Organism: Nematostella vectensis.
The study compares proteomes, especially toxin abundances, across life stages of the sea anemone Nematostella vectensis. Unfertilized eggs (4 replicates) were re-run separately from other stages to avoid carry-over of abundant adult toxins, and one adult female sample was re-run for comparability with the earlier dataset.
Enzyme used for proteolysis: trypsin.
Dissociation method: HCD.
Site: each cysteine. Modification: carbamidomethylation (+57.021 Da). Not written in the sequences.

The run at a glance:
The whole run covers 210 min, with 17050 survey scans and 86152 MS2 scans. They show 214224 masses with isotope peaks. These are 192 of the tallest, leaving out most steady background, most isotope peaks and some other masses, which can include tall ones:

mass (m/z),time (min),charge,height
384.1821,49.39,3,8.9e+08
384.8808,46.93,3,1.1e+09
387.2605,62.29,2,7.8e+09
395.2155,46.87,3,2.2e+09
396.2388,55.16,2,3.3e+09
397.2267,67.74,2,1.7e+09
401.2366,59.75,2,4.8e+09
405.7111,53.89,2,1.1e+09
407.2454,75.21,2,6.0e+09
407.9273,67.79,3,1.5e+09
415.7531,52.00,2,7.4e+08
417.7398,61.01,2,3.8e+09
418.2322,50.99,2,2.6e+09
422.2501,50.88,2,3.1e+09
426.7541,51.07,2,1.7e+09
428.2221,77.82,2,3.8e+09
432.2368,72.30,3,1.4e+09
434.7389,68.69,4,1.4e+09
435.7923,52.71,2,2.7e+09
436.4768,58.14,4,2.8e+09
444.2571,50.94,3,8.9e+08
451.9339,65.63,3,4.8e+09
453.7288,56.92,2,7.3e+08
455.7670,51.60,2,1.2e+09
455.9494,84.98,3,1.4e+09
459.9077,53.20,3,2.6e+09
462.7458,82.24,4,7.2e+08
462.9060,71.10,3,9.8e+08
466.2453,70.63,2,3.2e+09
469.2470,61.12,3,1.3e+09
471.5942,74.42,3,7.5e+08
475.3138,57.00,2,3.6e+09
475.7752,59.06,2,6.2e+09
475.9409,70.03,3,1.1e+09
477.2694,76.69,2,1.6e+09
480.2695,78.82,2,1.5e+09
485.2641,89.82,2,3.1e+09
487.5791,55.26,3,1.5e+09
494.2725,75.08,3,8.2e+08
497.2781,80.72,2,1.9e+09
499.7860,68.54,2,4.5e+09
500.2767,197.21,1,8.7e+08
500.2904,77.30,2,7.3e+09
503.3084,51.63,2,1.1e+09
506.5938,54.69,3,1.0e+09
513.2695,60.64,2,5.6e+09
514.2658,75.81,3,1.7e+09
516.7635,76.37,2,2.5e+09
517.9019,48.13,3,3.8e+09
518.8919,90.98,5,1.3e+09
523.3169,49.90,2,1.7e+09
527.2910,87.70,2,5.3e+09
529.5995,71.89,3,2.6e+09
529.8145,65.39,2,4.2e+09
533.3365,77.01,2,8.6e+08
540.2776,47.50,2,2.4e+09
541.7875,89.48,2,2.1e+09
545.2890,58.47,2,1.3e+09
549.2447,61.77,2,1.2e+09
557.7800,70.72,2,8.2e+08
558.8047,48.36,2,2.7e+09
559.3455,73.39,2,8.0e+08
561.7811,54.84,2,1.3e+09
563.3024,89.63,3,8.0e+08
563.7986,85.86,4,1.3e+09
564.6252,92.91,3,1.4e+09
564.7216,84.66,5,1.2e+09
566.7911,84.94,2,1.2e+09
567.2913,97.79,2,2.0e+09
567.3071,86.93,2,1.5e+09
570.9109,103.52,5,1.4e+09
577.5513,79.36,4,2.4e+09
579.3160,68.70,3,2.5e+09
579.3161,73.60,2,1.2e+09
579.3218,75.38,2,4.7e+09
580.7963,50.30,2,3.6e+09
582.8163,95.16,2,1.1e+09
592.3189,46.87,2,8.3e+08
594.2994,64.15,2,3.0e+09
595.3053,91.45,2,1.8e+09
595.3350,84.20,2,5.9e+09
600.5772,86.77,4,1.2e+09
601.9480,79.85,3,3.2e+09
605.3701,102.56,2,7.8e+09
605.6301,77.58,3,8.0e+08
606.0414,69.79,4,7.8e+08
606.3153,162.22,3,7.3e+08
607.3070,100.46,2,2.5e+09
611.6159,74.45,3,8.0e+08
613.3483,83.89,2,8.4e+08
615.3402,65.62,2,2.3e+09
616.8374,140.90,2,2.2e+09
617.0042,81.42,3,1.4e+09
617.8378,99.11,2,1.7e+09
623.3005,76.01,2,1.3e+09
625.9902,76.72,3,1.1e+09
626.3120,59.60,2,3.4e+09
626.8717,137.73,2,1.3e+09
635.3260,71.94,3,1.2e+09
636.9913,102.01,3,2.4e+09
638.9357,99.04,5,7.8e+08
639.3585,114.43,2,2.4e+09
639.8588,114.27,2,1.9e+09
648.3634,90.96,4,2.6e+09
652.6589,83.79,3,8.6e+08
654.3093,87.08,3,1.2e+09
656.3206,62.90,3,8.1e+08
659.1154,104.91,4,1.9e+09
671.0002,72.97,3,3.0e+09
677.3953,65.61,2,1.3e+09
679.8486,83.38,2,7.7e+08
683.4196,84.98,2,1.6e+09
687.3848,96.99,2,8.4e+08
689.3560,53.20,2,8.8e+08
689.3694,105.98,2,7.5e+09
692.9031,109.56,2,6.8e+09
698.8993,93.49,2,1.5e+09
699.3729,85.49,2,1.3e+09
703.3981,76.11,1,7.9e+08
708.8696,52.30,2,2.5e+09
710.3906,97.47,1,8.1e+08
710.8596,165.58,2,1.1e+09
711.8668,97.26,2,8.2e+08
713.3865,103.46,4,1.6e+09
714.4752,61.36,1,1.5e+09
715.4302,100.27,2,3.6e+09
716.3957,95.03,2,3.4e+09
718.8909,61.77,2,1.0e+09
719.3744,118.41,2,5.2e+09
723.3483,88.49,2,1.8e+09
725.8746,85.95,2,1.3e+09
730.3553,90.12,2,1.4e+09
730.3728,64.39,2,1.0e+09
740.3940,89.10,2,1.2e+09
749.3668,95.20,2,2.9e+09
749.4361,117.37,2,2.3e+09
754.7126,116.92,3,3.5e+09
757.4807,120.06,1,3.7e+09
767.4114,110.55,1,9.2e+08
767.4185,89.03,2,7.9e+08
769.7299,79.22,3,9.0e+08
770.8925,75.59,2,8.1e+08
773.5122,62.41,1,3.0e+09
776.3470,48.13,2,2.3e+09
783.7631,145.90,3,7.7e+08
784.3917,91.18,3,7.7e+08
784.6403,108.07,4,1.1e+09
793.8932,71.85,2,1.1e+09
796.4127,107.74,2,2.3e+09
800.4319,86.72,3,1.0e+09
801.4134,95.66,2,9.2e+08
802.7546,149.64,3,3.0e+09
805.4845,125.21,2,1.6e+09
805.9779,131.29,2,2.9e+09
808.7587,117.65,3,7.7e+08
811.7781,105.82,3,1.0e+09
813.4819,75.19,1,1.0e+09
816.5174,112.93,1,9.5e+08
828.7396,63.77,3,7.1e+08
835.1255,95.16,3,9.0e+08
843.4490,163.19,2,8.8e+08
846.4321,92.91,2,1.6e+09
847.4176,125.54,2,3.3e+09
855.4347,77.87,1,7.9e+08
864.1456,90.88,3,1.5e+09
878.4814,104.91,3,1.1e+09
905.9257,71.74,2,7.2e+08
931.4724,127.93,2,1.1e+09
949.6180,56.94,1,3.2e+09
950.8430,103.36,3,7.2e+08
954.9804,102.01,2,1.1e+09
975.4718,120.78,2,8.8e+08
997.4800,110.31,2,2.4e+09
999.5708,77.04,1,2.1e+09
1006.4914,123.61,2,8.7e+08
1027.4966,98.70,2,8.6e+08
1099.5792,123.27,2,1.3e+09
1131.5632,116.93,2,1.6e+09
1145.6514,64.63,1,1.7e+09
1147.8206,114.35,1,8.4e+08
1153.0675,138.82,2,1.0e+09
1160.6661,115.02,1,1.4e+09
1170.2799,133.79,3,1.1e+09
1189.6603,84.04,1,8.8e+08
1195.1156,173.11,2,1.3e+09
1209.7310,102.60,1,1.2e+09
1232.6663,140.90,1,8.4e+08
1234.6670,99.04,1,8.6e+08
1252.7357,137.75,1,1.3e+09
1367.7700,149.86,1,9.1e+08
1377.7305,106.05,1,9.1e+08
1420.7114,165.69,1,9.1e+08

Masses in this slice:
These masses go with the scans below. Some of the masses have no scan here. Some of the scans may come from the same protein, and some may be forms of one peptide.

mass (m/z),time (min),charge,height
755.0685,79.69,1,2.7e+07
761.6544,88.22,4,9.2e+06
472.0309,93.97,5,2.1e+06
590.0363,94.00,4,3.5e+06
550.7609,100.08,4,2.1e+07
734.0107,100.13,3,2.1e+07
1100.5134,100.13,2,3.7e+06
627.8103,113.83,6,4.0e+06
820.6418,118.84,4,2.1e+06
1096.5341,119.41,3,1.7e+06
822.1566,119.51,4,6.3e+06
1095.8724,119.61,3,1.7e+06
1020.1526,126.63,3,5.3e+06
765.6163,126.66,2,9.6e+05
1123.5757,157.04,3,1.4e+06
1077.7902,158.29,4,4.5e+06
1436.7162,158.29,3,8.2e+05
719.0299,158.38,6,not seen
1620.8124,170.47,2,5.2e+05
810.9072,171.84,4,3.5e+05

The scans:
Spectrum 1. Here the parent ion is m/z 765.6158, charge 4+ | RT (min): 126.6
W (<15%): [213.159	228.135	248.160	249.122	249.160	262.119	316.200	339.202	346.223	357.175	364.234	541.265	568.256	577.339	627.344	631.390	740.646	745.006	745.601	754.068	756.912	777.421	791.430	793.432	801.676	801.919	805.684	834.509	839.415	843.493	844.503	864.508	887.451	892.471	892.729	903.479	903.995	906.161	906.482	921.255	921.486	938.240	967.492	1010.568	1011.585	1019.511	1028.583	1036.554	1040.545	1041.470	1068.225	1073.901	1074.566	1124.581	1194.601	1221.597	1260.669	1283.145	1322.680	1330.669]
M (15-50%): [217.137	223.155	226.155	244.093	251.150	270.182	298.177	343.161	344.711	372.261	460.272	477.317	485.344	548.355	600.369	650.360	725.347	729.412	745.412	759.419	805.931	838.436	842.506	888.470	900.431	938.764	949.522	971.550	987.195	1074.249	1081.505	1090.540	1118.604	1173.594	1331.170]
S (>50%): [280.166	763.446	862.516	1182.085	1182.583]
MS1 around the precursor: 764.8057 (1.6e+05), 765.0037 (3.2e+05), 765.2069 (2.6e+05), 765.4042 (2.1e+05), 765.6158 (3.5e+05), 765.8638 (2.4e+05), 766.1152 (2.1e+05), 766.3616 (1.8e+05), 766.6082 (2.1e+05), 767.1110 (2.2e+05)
Peptide call: LNDIPTPCRDQWGNGLMAMEDALALEK via the M+1 peak (more likely than not); or LNDIPTPCRDQWGN(deam)GLMAMEDALALEK (less likely)
Source protein: Ferritin (NEMVEDRAFT_v1g123261, A7SM22)
What each peak is for the leading candidate:
* 888.47 = y(8)
* 343.16 = b(3)
* 759.42 = y(7)
* 460.27 = y(4)
* 1090.54 = y(10)
* 1019.51 = y(9)
* 1221.60 = y(11)
* 228.14 = b(2)

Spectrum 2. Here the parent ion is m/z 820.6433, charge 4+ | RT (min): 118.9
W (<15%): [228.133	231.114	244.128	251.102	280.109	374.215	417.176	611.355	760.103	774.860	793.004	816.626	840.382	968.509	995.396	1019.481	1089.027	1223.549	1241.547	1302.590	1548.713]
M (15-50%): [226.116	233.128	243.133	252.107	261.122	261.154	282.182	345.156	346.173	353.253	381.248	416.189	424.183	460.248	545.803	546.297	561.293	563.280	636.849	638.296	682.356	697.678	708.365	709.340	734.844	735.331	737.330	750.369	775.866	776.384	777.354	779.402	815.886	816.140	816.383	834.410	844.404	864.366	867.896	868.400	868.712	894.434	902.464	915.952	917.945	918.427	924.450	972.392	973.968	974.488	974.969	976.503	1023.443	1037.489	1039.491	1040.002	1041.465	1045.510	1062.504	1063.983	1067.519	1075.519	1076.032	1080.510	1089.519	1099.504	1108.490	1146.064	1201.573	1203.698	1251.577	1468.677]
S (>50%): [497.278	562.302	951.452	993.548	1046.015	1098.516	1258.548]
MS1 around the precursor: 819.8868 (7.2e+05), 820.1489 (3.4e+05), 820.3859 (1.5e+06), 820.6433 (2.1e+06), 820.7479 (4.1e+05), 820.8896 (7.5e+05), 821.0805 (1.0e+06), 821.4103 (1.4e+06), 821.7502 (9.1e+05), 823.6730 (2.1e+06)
Peptide call: ELYAHYTYLSMAFHFDRDDINLPGFNK via the M+2 peak (highly likely)
Source protein: Ferritin (NEMVEDRAFT_v1g123261, A7SM22)
What each peak is:
* 562.30 = y(5)
* 816.14 = precursor-NH3 4+ 13C
* 868.40 = b(21) 3+
* 1062.50 = y(18) 2+
* 844.40 = y(14) 2+
* 917.95 = y(15) 2+
* 233.13 = y(4) 2+
* 261.15 = y(2)
* 1023.44 = b(8)-H2O
* 815.89 = precursor-NH3 4+
* 1041.47 = b(8)
* 243.13 = b(2)
* 777.35 = b(6)
* 834.41 = y(21) 3+
* 563.28 = y(14) 3+
* 244.13 = y(2)-NH3
* 1223.55 = b(10)-H2O

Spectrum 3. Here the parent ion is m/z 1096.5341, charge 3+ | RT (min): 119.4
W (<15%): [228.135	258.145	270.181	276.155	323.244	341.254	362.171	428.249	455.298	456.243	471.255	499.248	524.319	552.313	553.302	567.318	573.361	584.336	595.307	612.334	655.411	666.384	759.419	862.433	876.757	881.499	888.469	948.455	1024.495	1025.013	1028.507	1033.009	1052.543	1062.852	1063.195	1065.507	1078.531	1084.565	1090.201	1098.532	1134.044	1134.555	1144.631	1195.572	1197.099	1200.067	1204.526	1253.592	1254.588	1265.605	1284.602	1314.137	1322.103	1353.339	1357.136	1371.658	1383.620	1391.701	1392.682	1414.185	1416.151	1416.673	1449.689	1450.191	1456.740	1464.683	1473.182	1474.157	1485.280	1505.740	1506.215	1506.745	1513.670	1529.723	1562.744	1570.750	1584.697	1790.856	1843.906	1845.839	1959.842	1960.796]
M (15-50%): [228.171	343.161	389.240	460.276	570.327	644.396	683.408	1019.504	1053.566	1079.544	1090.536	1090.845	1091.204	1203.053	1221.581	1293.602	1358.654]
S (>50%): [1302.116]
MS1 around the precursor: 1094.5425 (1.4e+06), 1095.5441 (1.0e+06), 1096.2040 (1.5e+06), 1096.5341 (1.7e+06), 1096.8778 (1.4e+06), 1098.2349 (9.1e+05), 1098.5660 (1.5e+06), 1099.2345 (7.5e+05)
Peptide call: VKLNDIPTPCRDQWGNGLMAMEDALALEK via the M+2 peak (highly likely)
Source protein: Ferritin (NEMVEDRAFT_v1g123261, A7SM22)
What each peak is:
* 1302.12 = y(23) 2+
* 683.41 = b(6)
* 1090.54 = y(10)
* 570.33 = b(5)
* 644.40 = y(6)
* 460.28 = y(4)
* 1358.65 = y(24) 2+
* 1203.05 = y(21) 2+
* 1221.58 = y(11)
* 1019.50 = y(9)
* 343.16 = internal LND
* 228.17 = b(2)
* 1293.60 = y(23)-NH3 2+
* 389.24 = y(3)
* 1529.72 = y(27) 2+
* 1033.01 = b(18) 2+
* 341.25 = b(3)
* 276.16 = y(2)
* 1562.74 = y(15)
* 1134.56 = b(20) 2+ 13C
* 1090.20 = precursor-NH3 3+
* 666.38 = b(6)-NH3
* 553.30 = b(5)-NH3
* 1473.18 = y(26) 2+
* 655.41 = a(6)
* 258.15 = y(2)-H2O
* 573.36 = y(5)
* 1392.68 = b(12)-NH3
* 1098.53 = b(19) 2+
* 759.42 = y(7)
* 888.47 = y(8)
* 1357.14 = b(24) 2+
* 1063.20 = y(28) 3+ 13C
* 1416.15 = y(25) 2+
* 455.30 = b(4)
* 1134.04 = b(20) 2+
* 881.50 = b(8)
* 1506.75 = y(14) 13C
* 456.24 = internal LNDI
* 552.31 = b(5)-H2O
* 1065.51 = y(19)-H2O 2+
* 862.43 = b(14) 2+
* 1253.59 = y(22) 2+
* 1391.70 = y(13)
* 1505.74 = y(14)
* 471.26 = internal KLND
* 323.24 = b(3)-H2O
* 1464.68 = y(26)-NH3 2+
* 228.14 = internal LN
* 1062.85 = y(28) 3+
* 1024.50 = b(18)-NH3 2+

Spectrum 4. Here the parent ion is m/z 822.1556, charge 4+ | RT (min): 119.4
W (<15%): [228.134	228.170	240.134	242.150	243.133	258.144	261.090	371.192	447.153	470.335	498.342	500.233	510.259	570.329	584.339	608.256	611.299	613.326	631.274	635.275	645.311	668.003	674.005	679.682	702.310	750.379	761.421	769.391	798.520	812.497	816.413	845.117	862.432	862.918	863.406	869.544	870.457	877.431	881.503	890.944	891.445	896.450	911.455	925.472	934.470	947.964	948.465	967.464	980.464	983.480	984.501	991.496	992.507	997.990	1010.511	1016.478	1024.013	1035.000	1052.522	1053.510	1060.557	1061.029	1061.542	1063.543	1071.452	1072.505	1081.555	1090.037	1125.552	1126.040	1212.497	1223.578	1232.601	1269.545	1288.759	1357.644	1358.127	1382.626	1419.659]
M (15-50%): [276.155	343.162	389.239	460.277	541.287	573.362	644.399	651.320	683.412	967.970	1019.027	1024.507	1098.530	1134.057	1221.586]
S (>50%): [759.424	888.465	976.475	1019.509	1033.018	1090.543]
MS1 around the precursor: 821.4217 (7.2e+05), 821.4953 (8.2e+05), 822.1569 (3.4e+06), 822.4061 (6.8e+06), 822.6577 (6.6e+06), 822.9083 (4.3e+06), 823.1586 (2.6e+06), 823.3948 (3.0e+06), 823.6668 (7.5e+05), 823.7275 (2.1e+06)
Peptide call: VKLNDIPTPCRDQWGNGLMAMEDALALEK (almost certain)
Source protein: Ferritin (NEMVEDRAFT_v1g123261, A7SM22)
What each peak is:
* 888.47 = y(8)
* 1019.51 = y(9)
* 976.48 = b(17) 2+
* 1033.02 = b(18) 2+
* 1090.54 = y(10)
* 759.42 = y(7)
* 651.32 = b(17) 3+
* 1221.59 = y(11)
* 460.28 = y(4)
* 644.40 = y(6)
* 1134.06 = b(20) 2+
* 1098.53 = b(19) 2+
* 389.24 = y(3)
* 683.41 = b(6)
* 1024.51 = b(18)-NH3 2+
* 573.36 = y(5)
* 967.97 = b(17)-NH3 2+
* 343.16 = internal LND
* 276.16 = y(2)
* 570.33 = b(5)
* 870.46 = y(8)-H2O
* 967.46 = b(17)-H2O 2+
* 258.14 = y(2)-H2O
* 948.47 = b(16) 2+ 13C
* 881.50 = b(8)
* 261.09 = internal ME
* 862.43 = b(14) 2+
* 769.39 = b(13) 2+
* 1125.55 = b(20)-NH3 2+
* 510.26 = y(9) 2+
* 228.17 = b(2)
* 371.19 = internal DALA
* 611.30 = y(11) 2+
* 891.45 = b(15) 2+ 13C
* 447.15 = internal AMED
* 947.96 = b(16) 2+
* 890.94 = b(15) 2+
* 228.13 = internal LN
* 243.13 = internal LE
* 1024.01 = b(18)-H2O 2+

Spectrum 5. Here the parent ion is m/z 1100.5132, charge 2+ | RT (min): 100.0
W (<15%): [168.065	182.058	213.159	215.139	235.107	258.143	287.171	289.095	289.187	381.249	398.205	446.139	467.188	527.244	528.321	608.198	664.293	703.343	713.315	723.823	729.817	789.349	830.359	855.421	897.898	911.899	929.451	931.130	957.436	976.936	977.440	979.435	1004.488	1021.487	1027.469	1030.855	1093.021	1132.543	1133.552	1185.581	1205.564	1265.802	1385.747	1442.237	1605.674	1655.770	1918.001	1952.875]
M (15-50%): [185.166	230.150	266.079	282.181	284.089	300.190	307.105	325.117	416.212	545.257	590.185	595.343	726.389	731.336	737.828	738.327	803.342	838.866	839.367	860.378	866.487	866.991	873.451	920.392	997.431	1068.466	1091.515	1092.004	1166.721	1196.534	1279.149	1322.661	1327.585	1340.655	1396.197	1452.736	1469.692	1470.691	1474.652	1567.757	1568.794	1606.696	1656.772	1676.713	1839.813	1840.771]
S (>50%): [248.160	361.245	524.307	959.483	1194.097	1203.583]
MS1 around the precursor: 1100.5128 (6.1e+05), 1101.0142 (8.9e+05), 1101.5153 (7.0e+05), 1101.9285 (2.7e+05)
Peptide call: ASKEEWEHAQMFMAYLTK (almost certain)
Source protein: Ferritin (NEMVEDRAFT_v1g123261, A7SM22)
What each peak is:
* 248.16 = y(2)
* 361.25 = y(3)
* 524.31 = y(4)
* 1203.58 = y(10)
* 839.37 = b(14) 2+ 13C
* 1340.66 = y(11)
* 1092.00 = precursor-NH3 2+
* 997.43 = b(8)
* 545.26 = b(5)
* 838.87 = b(14) 2+
* 1068.47 = b(9)
* 920.39 = b(15) 2+
* 1676.71 = b(14)
* 1470.69 = y(12) 13C
* 1322.66 = y(11)-H2O
* 595.34 = y(5)
* 860.38 = b(7)
* 731.34 = b(6)
* 803.34 = b(13) 2+
* 726.39 = y(6)
* 1091.52 = precursor-H2O 2+
* 1196.53 = b(10)
* 1469.69 = y(12)
* 1327.59 = b(11)
* 1839.81 = b(15)
* 738.33 = b(12) 2+ 13C
* 230.15 = y(2)-H2O
* 873.45 = y(7)
* 1474.65 = b(12)
* 416.21 = b(4)
* 737.83 = b(12) 2+
* 977.44 = b(16) 2+ 13C
* 1004.49 = y(8)
* 1185.58 = y(10)-H2O
* 1605.67 = b(13)
* 398.21 = b(4)-H2O
* 703.34 = a(6)
* 1655.77 = y(13)
* 1021.49 = y(16) 2+
* 287.17 = b(3)
* 258.14 = internal KE
* 830.36 = b(14)-NH3 2+
* 1952.88 = b(16)
* 527.24 = b(5)-H2O
* 215.14 = internal LT
* 911.90 = b(15)-NH3 2+
* 1132.54 = y(9)
* 1027.47 = b(17) 2+
* 979.44 = b(8)-H2O
* 976.94 = b(16) 2+
* 664.29 = b(11) 2+
* 957.44 = y(15) 2+
* 713.32 = b(6)-H2O
* 235.11 = internal AY

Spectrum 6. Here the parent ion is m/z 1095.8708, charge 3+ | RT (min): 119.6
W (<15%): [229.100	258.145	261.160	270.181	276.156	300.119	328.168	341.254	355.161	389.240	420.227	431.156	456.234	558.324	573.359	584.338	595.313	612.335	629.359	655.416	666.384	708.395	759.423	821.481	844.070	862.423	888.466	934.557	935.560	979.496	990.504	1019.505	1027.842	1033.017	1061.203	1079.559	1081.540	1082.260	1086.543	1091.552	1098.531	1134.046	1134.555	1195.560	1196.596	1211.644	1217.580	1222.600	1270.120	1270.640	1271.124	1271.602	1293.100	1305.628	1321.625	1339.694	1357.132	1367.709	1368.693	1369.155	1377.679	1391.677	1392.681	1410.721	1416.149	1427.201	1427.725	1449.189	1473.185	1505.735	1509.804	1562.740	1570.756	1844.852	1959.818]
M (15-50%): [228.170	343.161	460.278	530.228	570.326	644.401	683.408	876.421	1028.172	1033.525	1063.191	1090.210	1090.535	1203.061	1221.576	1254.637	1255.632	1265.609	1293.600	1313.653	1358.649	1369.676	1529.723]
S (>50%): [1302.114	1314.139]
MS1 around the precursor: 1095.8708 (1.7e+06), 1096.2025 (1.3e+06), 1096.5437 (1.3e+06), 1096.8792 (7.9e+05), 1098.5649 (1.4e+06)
The same neutral mass as scan 4, in a different charge state and at about the same time. The peaks in common include scan 4's y(4), y(5), y(6), y(7), y(8), y(9), y(10) and y(11).
Peptide call: VKLNDIPTPCRDQWGNGLMAMEDALALEK (almost certain)
Source protein: Ferritin (NEMVEDRAFT_v1g123261, A7SM22)
What each peak is:
* 1302.11 = y(23) 2+
* 1090.54 = y(10)
* 683.41 = b(6)
* 570.33 = b(5)
* 1358.65 = y(24) 2+
* 644.40 = y(6)
* 1203.06 = y(21) 2+
* 1529.72 = y(27) 2+
* 1221.58 = y(11)
* 1090.21 = precursor-NH3 3+
* 460.28 = y(4)
* 1293.60 = y(23)-NH3 2+
* 228.17 = b(2)
* 1033.53 = b(18) 2+ 13C
* 343.16 = internal LND
* 1473.19 = y(26) 2+
* 389.24 = y(3)
* 1134.56 = b(20) 2+ 13C
* 1019.51 = y(9)
* 1033.02 = b(18) 2+
* 341.25 = b(3)
* 1293.10 = y(23)-H2O 2+
* 276.16 = y(2)
* 1098.53 = b(19) 2+
* 1392.68 = b(12)-NH3
* 1505.74 = y(14)
* 759.42 = y(7)
* 666.38 = b(6)-NH3
* 1562.74 = y(15)
* 258.15 = y(2)-H2O
* 888.47 = y(8)
* 1416.15 = y(25) 2+
* 862.42 = b(14) 2+
* 655.42 = a(6)
* 573.36 = y(5)
* 1134.05 = b(20) 2+
* 1449.19 = b(26) 2+
* 1391.68 = y(13)
* 1357.13 = b(24) 2+
* 1321.63 = b(23) 2+

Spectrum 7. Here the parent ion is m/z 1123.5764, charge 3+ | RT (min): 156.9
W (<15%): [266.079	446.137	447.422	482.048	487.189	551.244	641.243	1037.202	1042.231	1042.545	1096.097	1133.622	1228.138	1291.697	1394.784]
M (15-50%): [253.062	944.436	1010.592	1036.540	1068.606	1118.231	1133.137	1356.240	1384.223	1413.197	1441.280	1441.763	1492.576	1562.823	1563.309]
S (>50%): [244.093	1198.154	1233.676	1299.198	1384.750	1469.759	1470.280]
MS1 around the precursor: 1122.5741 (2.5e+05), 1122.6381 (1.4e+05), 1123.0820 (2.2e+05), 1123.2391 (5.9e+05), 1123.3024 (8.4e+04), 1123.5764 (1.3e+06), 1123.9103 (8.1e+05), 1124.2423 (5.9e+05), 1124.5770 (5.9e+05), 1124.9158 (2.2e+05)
Peptide call: DQWGN(deam)GLMAMEDALALEKEILSSLQALHRK (more likely than not); or DQWGNGLMAMEDALALEKEILSSLQALHRK via the M+1 peak (less likely)
Source protein: Ferritin (NEMVEDRAFT_v1g123261, A7SM22)
What each peak is for the leading candidate:
* 244.09 = b(2)
* 1233.68 = y(22) 2+
* 1299.20 = y(23) 2+
* 1470.28 = y(27) 2+
* 1198.15 = y(21) 2+
* 1563.31 = y(28) 2+
* 1384.22 = y(25) 2+
* 1441.76 = y(26) 2+
* 1010.59 = y(18) 2+
* 1042.55 = y(28) 3+
* 1394.78 = y(12)
* 641.24 = b(6)-H2O
* 487.19 = b(4)

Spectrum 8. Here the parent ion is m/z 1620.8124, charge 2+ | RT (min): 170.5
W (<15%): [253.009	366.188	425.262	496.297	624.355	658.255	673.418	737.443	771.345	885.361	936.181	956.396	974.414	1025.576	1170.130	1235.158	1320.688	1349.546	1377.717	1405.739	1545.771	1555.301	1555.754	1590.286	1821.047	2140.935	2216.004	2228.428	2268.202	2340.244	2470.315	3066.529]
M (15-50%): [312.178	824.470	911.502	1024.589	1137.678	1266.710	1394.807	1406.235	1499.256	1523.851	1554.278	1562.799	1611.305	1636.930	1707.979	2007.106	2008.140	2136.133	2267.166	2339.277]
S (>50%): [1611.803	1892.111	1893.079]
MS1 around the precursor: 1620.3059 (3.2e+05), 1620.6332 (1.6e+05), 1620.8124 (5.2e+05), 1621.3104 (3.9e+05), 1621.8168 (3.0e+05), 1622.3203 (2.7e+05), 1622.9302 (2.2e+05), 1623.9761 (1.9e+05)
Peptide call: DQWGNGLMAMEDALALEKEILSSLQALHR via the M+1 peak (highly likely)
Source protein: Ferritin (NEMVEDRAFT_v1g123261, A7SM22)
What each peak is:
* 1611.80 = precursor-NH3 2+
* 1892.11 = y(17)
* 911.50 = y(8)
* 1523.85 = y(13)
* 1024.59 = y(9)
* 1707.98 = y(15)
* 1554.28 = y(28)-NH3 2+
* 1636.93 = y(14)
* 1394.81 = y(12)
* 1266.71 = y(11)
* 1562.80 = y(28) 2+
* 824.47 = y(7)
* 1611.31 = precursor-H2O 2+
* 2267.17 = y(20)
* 1137.68 = y(10)
* 2007.11 = y(18)
* 1406.24 = y(26) 2+ 13C
* 2136.13 = y(19)
* 312.18 = y(2)
* 496.30 = y(4)
* 1235.16 = y(22) 2+
* 771.35 = b(7)
* 624.36 = y(5)
* 1821.05 = y(16)
* 2216.00 = b(20)
* 1405.74 = y(26) 2+
* 425.26 = y(3)
* 658.26 = b(6)
* 956.40 = b(9)-NH3
* 885.36 = b(8)-NH3
* 737.44 = y(6)

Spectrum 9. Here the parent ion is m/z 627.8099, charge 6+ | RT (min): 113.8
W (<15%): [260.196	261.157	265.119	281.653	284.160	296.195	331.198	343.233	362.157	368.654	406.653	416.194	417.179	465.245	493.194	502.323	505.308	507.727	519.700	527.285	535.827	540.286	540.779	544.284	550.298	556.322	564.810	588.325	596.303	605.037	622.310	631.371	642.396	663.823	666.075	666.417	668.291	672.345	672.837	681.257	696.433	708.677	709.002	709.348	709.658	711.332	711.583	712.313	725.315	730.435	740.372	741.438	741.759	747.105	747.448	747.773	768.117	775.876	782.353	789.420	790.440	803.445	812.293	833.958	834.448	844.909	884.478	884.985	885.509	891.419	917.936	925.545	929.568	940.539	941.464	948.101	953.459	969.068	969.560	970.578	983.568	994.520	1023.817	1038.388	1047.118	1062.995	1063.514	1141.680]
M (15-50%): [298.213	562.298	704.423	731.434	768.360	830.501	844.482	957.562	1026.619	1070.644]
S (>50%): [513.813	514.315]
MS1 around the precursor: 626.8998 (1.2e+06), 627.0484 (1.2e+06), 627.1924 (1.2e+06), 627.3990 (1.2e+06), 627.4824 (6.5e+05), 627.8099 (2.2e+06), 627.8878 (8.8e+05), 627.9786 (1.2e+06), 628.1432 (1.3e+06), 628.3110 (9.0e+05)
Peptide call: QINKELYAHYTYLSMAFHFDRDDINLPGFNK via the M+1 peak (more likely than not)
Source protein: Ferritin (NEMVEDRAFT_v1g123261, A7SM22), if the peptide is right
What each peak is:
* 562.30 = y(5)
* 281.65 = y(5) 2+
* 261.16 = y(2)
* 708.68 = y(18) 3+
* 465.25 = y(4)
* 953.46 = y(16) 2+
* 540.29 = b(9)-H2O 2+
* 775.88 = y(13) 2+
* 672.35 = b(11)-H2O 2+
* 596.30 = b(5)-NH3
* 622.31 = b(10)-NH3 2+
* 540.78 = b(9)-NH3 2+
* 789.42 = y(7)
* 672.84 = b(11)-NH3 2+
* 917.94 = y(15) 2+

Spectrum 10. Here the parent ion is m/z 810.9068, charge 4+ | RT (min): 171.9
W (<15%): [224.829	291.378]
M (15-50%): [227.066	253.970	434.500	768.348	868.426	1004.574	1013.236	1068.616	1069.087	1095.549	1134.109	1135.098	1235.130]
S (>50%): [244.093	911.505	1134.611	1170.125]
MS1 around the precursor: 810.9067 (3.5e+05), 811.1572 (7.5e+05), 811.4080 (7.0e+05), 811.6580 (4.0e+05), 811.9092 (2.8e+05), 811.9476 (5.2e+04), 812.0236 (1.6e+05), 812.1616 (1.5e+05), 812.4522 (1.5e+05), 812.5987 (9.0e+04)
Peptide call: no peptide assigned

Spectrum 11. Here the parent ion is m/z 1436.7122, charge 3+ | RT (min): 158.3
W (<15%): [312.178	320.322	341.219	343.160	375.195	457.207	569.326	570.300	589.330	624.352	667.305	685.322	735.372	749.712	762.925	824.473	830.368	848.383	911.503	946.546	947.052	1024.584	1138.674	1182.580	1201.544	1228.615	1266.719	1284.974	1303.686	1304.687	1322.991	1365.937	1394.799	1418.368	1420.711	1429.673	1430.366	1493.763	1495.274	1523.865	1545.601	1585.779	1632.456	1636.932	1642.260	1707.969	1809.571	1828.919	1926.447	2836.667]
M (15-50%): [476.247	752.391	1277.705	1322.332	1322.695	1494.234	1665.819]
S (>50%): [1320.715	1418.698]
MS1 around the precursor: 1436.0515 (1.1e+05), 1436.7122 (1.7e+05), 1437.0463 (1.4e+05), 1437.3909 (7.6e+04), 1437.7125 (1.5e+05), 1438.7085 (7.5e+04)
Peptide call: LNDIPTPCRDQWGN(deam)GLMAMEDALALEKEILSSLQALHR via the M+1 peak (highly likely); or LNDIPTPCRDQ(deam)WGNGLMAMEDALALEKEILSSLQALHR via the M+1 peak (less likely)
Source protein: Ferritin (NEMVEDRAFT_v1g123261, A7SM22)
What each peak is for the leading candidate:
* 1322.33 = y(35) 3+
* 911.50 = y(8)
* 1430.37 = precursor-H2O 3+
* 947.05 = y(17) 2+ 13C
* 1024.58 = y(9)
* 1266.72 = y(11)
* 1394.80 = y(12)
* 824.47 = y(7)
* 343.16 = b(3)
* 1636.93 = y(14)
* 946.55 = y(17) 2+
* 1926.45 = y(34) 2+
* 1523.87 = y(13)
* 1707.97 = y(15)
* 624.35 = y(5)
* 1642.26 = b(29) 2+
* 312.18 = y(2)

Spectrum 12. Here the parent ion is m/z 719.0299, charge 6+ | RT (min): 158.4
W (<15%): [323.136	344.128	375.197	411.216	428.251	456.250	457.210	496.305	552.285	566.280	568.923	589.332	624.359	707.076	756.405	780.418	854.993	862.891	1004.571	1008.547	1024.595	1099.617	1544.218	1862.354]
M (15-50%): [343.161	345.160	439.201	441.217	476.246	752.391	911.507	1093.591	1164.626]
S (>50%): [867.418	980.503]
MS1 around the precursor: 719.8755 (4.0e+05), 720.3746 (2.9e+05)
Peptide call: LNDIPTPCRDQWGNGLMAMEDALALEKEILSSLQALHR via the M+3 peak (about even); or LNDIPTPCRDQWGN(deam)GLMAMEDALALEKEILSSLQALHR via the M+2 peak (less likely)
Source protein: Ferritin (NEMVEDRAFT_v1g123261, A7SM22), if the peptide is right
What each peak is for the leading candidate:
* 343.16 = b(3)
* 911.51 = y(8)
* 624.36 = y(5)
* 496.31 = y(4)
* 428.25 = a(4)
* 1024.60 = y(9)
* 862.89 = b(15) 2+
* 456.25 = b(4)
* 756.41 = y(20) 3+

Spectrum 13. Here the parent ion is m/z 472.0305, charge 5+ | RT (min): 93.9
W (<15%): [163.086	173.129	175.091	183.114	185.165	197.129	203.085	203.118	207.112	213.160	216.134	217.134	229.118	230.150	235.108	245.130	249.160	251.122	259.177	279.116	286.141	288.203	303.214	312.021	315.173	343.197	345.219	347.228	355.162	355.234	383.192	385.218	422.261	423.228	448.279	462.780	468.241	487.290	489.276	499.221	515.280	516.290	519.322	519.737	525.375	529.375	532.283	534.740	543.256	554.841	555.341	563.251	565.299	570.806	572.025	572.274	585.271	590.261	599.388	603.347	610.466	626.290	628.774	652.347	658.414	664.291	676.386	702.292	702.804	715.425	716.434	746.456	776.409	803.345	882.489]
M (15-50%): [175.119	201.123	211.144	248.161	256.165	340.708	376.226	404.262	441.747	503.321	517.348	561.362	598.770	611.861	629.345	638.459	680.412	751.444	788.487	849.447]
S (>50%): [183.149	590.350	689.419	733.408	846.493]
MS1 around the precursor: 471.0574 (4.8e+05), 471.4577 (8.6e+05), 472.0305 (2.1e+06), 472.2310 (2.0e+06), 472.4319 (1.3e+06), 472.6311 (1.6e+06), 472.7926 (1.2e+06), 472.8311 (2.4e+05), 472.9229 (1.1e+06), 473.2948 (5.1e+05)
Against scan 5, this peptide measures about 156.10 Da heavier. The peaks in common include that scan's b(11) 2+ and b(13) 2+. Moved by the same mass: scan 5's y(2) to 404.26 (y(3) here), y(3) to 517.35 (y(4) here), y(4) to 680.41 (y(5) here), y(5) to 751.44 (y(6) here), y(6) to 882.49 (y(7) here).
Peptide call: ASKEEWEHAQMFMAYLTKR (almost certain)
Source protein: Ferritin (NEMVEDRAFT_v1g123261, A7SM22)
What each peak is:
* 751.44 = y(6)
* 404.26 = y(3)
* 517.35 = y(4)
* 680.41 = y(5)
* 598.77 = b(10) 2+
* 175.12 = y(1)
* 441.75 = y(7) 2+
* 376.23 = y(6) 2+
* 340.71 = y(5) 2+
* 515.28 = y(8) 2+
* 882.49 = y(7)
* 499.22 = b(8) 2+
* 664.29 = b(11) 2+
* 534.74 = b(9) 2+
* 303.21 = y(2)
* 259.18 = y(4) 2+
* 590.26 = b(10)-NH3 2+
* 803.35 = b(13) 2+

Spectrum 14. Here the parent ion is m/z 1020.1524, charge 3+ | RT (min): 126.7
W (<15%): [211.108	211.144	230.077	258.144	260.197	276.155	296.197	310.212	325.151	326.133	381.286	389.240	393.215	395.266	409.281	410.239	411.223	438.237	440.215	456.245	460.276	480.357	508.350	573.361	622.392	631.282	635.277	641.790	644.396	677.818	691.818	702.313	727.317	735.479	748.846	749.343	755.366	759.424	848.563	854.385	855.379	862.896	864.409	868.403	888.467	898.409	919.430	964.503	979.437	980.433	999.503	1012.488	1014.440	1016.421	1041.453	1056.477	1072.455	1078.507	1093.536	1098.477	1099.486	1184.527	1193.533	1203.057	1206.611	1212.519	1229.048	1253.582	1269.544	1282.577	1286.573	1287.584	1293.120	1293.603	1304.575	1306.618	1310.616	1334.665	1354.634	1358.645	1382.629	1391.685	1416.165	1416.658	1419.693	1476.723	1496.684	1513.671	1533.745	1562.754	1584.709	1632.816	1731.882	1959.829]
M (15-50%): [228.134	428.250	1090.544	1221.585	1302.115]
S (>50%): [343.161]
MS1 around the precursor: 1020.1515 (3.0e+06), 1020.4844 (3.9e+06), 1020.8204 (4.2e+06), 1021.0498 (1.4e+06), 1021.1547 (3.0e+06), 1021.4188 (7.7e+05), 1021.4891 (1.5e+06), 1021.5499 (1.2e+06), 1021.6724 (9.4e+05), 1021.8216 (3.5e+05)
Compared with scan 6, this peptide measures about 227.16 Da lighter. Shared peaks include that scan's y(10), y(11), y(13), y(15), y(21) 2+, y(23) 2+, y(24) 2+ and y(25) 2+. Shifted by that mass, divided by the ion's charge: scan 6's b(6) to 456.25 (b(4) here), b(14) 2+ to 748.85 (b(12) 2+ here), b(18) 2+ to 919.43 (b(16) 2+ here).
Peptide call: LNDIPTPCRDQWGNGLMAMEDALALEK (almost certain)
Source protein: Ferritin (NEMVEDRAFT_v1g123261, A7SM22)
What each peak is:
* 343.16 = b(3)
* 1302.12 = y(23) 2+
* 428.25 = a(4)
* 1221.59 = y(11)
* 1090.54 = y(10)
* 228.13 = b(2)
* 460.28 = y(4)
* 644.40 = y(6)
* 1203.06 = y(21) 2+
* 456.25 = b(4)
* 888.47 = y(8)
* 389.24 = y(3)
* 326.13 = b(3)-NH3
* 759.42 = y(7)
* 230.08 = internal ND
* 727.32 = internal PTPCRD
* 1391.69 = y(13)
* 573.36 = y(5)
* 862.90 = b(15) 2+
* 325.15 = b(3)-H2O
* 276.16 = y(2)
* 211.11 = b(2)-NH3
* 211.14 = internal IP
* 1562.75 = y(15)
* 1416.66 = y(25) 2+ 13C
* 258.14 = y(2)-H2O
* 1310.62 = b(11)
* 1253.58 = y(22) 2+
* 1496.68 = b(12)
* 854.39 = b(15)-NH3 2+
* 1334.67 = y(12)
* 1358.65 = y(24) 2+
* 749.34 = b(12) 2+ 13C
* 440.22 = internal NDIP
* 748.85 = b(12) 2+
* 919.43 = b(16) 2+
* 438.24 = b(4)-H2O
* 1416.17 = y(25) 2+

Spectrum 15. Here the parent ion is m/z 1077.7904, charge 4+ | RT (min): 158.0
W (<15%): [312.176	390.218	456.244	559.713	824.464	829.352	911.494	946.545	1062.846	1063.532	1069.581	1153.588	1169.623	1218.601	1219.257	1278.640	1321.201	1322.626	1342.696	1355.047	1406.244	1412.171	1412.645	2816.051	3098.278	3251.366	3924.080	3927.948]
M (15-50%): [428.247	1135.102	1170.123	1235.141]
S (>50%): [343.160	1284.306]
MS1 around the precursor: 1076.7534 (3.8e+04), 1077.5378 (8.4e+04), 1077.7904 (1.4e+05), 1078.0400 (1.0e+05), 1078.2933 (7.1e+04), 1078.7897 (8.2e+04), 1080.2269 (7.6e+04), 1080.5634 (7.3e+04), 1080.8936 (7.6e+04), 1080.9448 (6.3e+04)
Peptide call: LNDIPTPCRDQWGNGLMAMEDALALEKEILSSLQALHR via the M+2 peak (less likely); or LNDIPTPCRDQWGN(deam)GLMAMEDALALEKEILSSLQALHR via the M+1 peak (less likely)
Source protein: Ferritin (NEMVEDRAFT_v1g123261, A7SM22), if the peptide is right
What each peak is for the leading candidate:
* 343.16 = b(3)
* 1284.31 = y(34) 3+
* 1235.14 = y(22) 2+
* 1170.12 = y(21) 2+ 13C
* 428.25 = a(4)
* 1169.62 = y(21) 2+
* 456.24 = b(4)
* 911.49 = y(8)
* 946.55 = y(17) 2+
* 824.46 = y(7)
* 312.18 = y(2)

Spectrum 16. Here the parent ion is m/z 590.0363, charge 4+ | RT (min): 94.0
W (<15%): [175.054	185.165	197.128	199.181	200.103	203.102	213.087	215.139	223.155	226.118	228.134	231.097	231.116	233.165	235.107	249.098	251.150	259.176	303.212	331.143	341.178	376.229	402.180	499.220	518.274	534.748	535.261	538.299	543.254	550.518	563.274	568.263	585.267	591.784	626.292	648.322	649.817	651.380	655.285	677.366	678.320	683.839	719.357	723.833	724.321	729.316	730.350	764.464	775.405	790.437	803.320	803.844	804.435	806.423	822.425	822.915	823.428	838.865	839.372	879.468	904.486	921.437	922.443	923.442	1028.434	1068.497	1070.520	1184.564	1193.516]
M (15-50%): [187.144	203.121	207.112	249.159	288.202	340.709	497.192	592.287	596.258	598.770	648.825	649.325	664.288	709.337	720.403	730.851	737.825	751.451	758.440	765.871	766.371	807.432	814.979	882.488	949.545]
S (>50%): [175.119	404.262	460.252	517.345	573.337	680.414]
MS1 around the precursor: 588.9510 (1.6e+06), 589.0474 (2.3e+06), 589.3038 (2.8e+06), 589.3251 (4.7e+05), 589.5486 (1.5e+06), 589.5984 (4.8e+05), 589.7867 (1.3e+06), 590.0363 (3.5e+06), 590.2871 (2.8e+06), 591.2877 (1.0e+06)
Peptide call: ASKEEWEHAQMFMAYLTKR via the M+1 peak (almost certain)
Source protein: Ferritin (NEMVEDRAFT_v1g123261, A7SM22)
What each peak is:
* 175.12 = y(1)
* 404.26 = y(3)
* 517.35 = y(4)
* 680.41 = y(5)
* 751.45 = y(6)
* 598.77 = b(10) 2+
* 664.29 = b(11) 2+
* 737.83 = b(12) 2+
* 882.49 = y(7)
* 340.71 = y(5) 2+
* 655.29 = b(11)-H2O 2+
* 331.14 = internal AQM
* 839.37 = b(14) 2+ 13C
* 376.23 = y(6) 2+
* 259.18 = y(4) 2+
* 303.21 = y(2)
* 251.15 = y(6) 3+
* 838.87 = b(14) 2+
* 534.75 = b(9) 2+
* 499.22 = b(8) 2+
* 729.32 = b(12)-NH3 2+

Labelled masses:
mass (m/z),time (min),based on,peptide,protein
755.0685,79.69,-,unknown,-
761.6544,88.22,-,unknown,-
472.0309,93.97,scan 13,ASKEEWEHAQMFMAYLTKR,Ferritin (A7SM22)
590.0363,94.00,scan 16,ASKEEWEHAQMFMAYLTKR via the M+1 peak,Ferritin (A7SM22)
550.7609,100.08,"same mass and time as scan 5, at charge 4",ASKEEWEHAQMFMAYLTK,Ferritin (A7SM22)
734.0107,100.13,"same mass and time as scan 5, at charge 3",ASKEEWEHAQMFMAYLTK,Ferritin (A7SM22)
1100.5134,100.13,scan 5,ASKEEWEHAQMFMAYLTK,Ferritin (A7SM22)
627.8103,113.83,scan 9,QINKELYAHYTYLSMAFHFDRDDINLPGFNK via the M+1 peak (uncertain),"Ferritin (A7SM22), if the peptide is right"
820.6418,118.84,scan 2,ELYAHYTYLSMAFHFDRDDINLPGFNK via the M+2 peak,Ferritin (A7SM22)
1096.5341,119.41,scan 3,VKLNDIPTPCRDQWGNGLMAMEDALALEK via the M+2 peak,Ferritin (A7SM22)
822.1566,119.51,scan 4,VKLNDIPTPCRDQWGNGLMAMEDALALEK,Ferritin (A7SM22)
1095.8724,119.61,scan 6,VKLNDIPTPCRDQWGNGLMAMEDALALEK,Ferritin (A7SM22)
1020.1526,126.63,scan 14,LNDIPTPCRDQWGNGLMAMEDALALEK,Ferritin (A7SM22)
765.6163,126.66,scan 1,LNDIPTPCRDQWGNGLMAMEDALALEK via the M+1 peak (uncertain),Ferritin (A7SM22)
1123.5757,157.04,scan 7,DQWGN(deam)GLMAMEDALALEKEILSSLQALHRK (uncertain),Ferritin (A7SM22)
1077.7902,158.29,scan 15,LNDIPTPCRDQWGNGLMAMEDALALEKEILSSLQALHR via the M+2 peak (only a guess),"Ferritin (A7SM22), if the peptide is right"
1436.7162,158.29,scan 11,LNDIPTPCRDQWGN(deam)GLMAMEDALALEKEILSSLQALHR via the M+1 peak,Ferritin (A7SM22)
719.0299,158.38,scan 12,LNDIPTPCRDQWGNGLMAMEDALALEKEILSSLQALHR via the M+3 peak (only a guess),"Ferritin (A7SM22), if the peptide is right"
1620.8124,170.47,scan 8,DQWGNGLMAMEDALALEKEILSSLQALHR via the M+1 peak,Ferritin (A7SM22)
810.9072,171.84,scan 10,unknown,-

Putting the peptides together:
- Scans 1, 2, 3, 4, 5, 6, 7, 8, 11, 13, 14 and 16: 8 peptides of Ferritin (NEMVEDRAFT_v1g123261, A7SM22). These scans cover residues 15-41, 46-64 and 68-108 of its 162 residues. Scans 9, 12 and 15 may belong here too.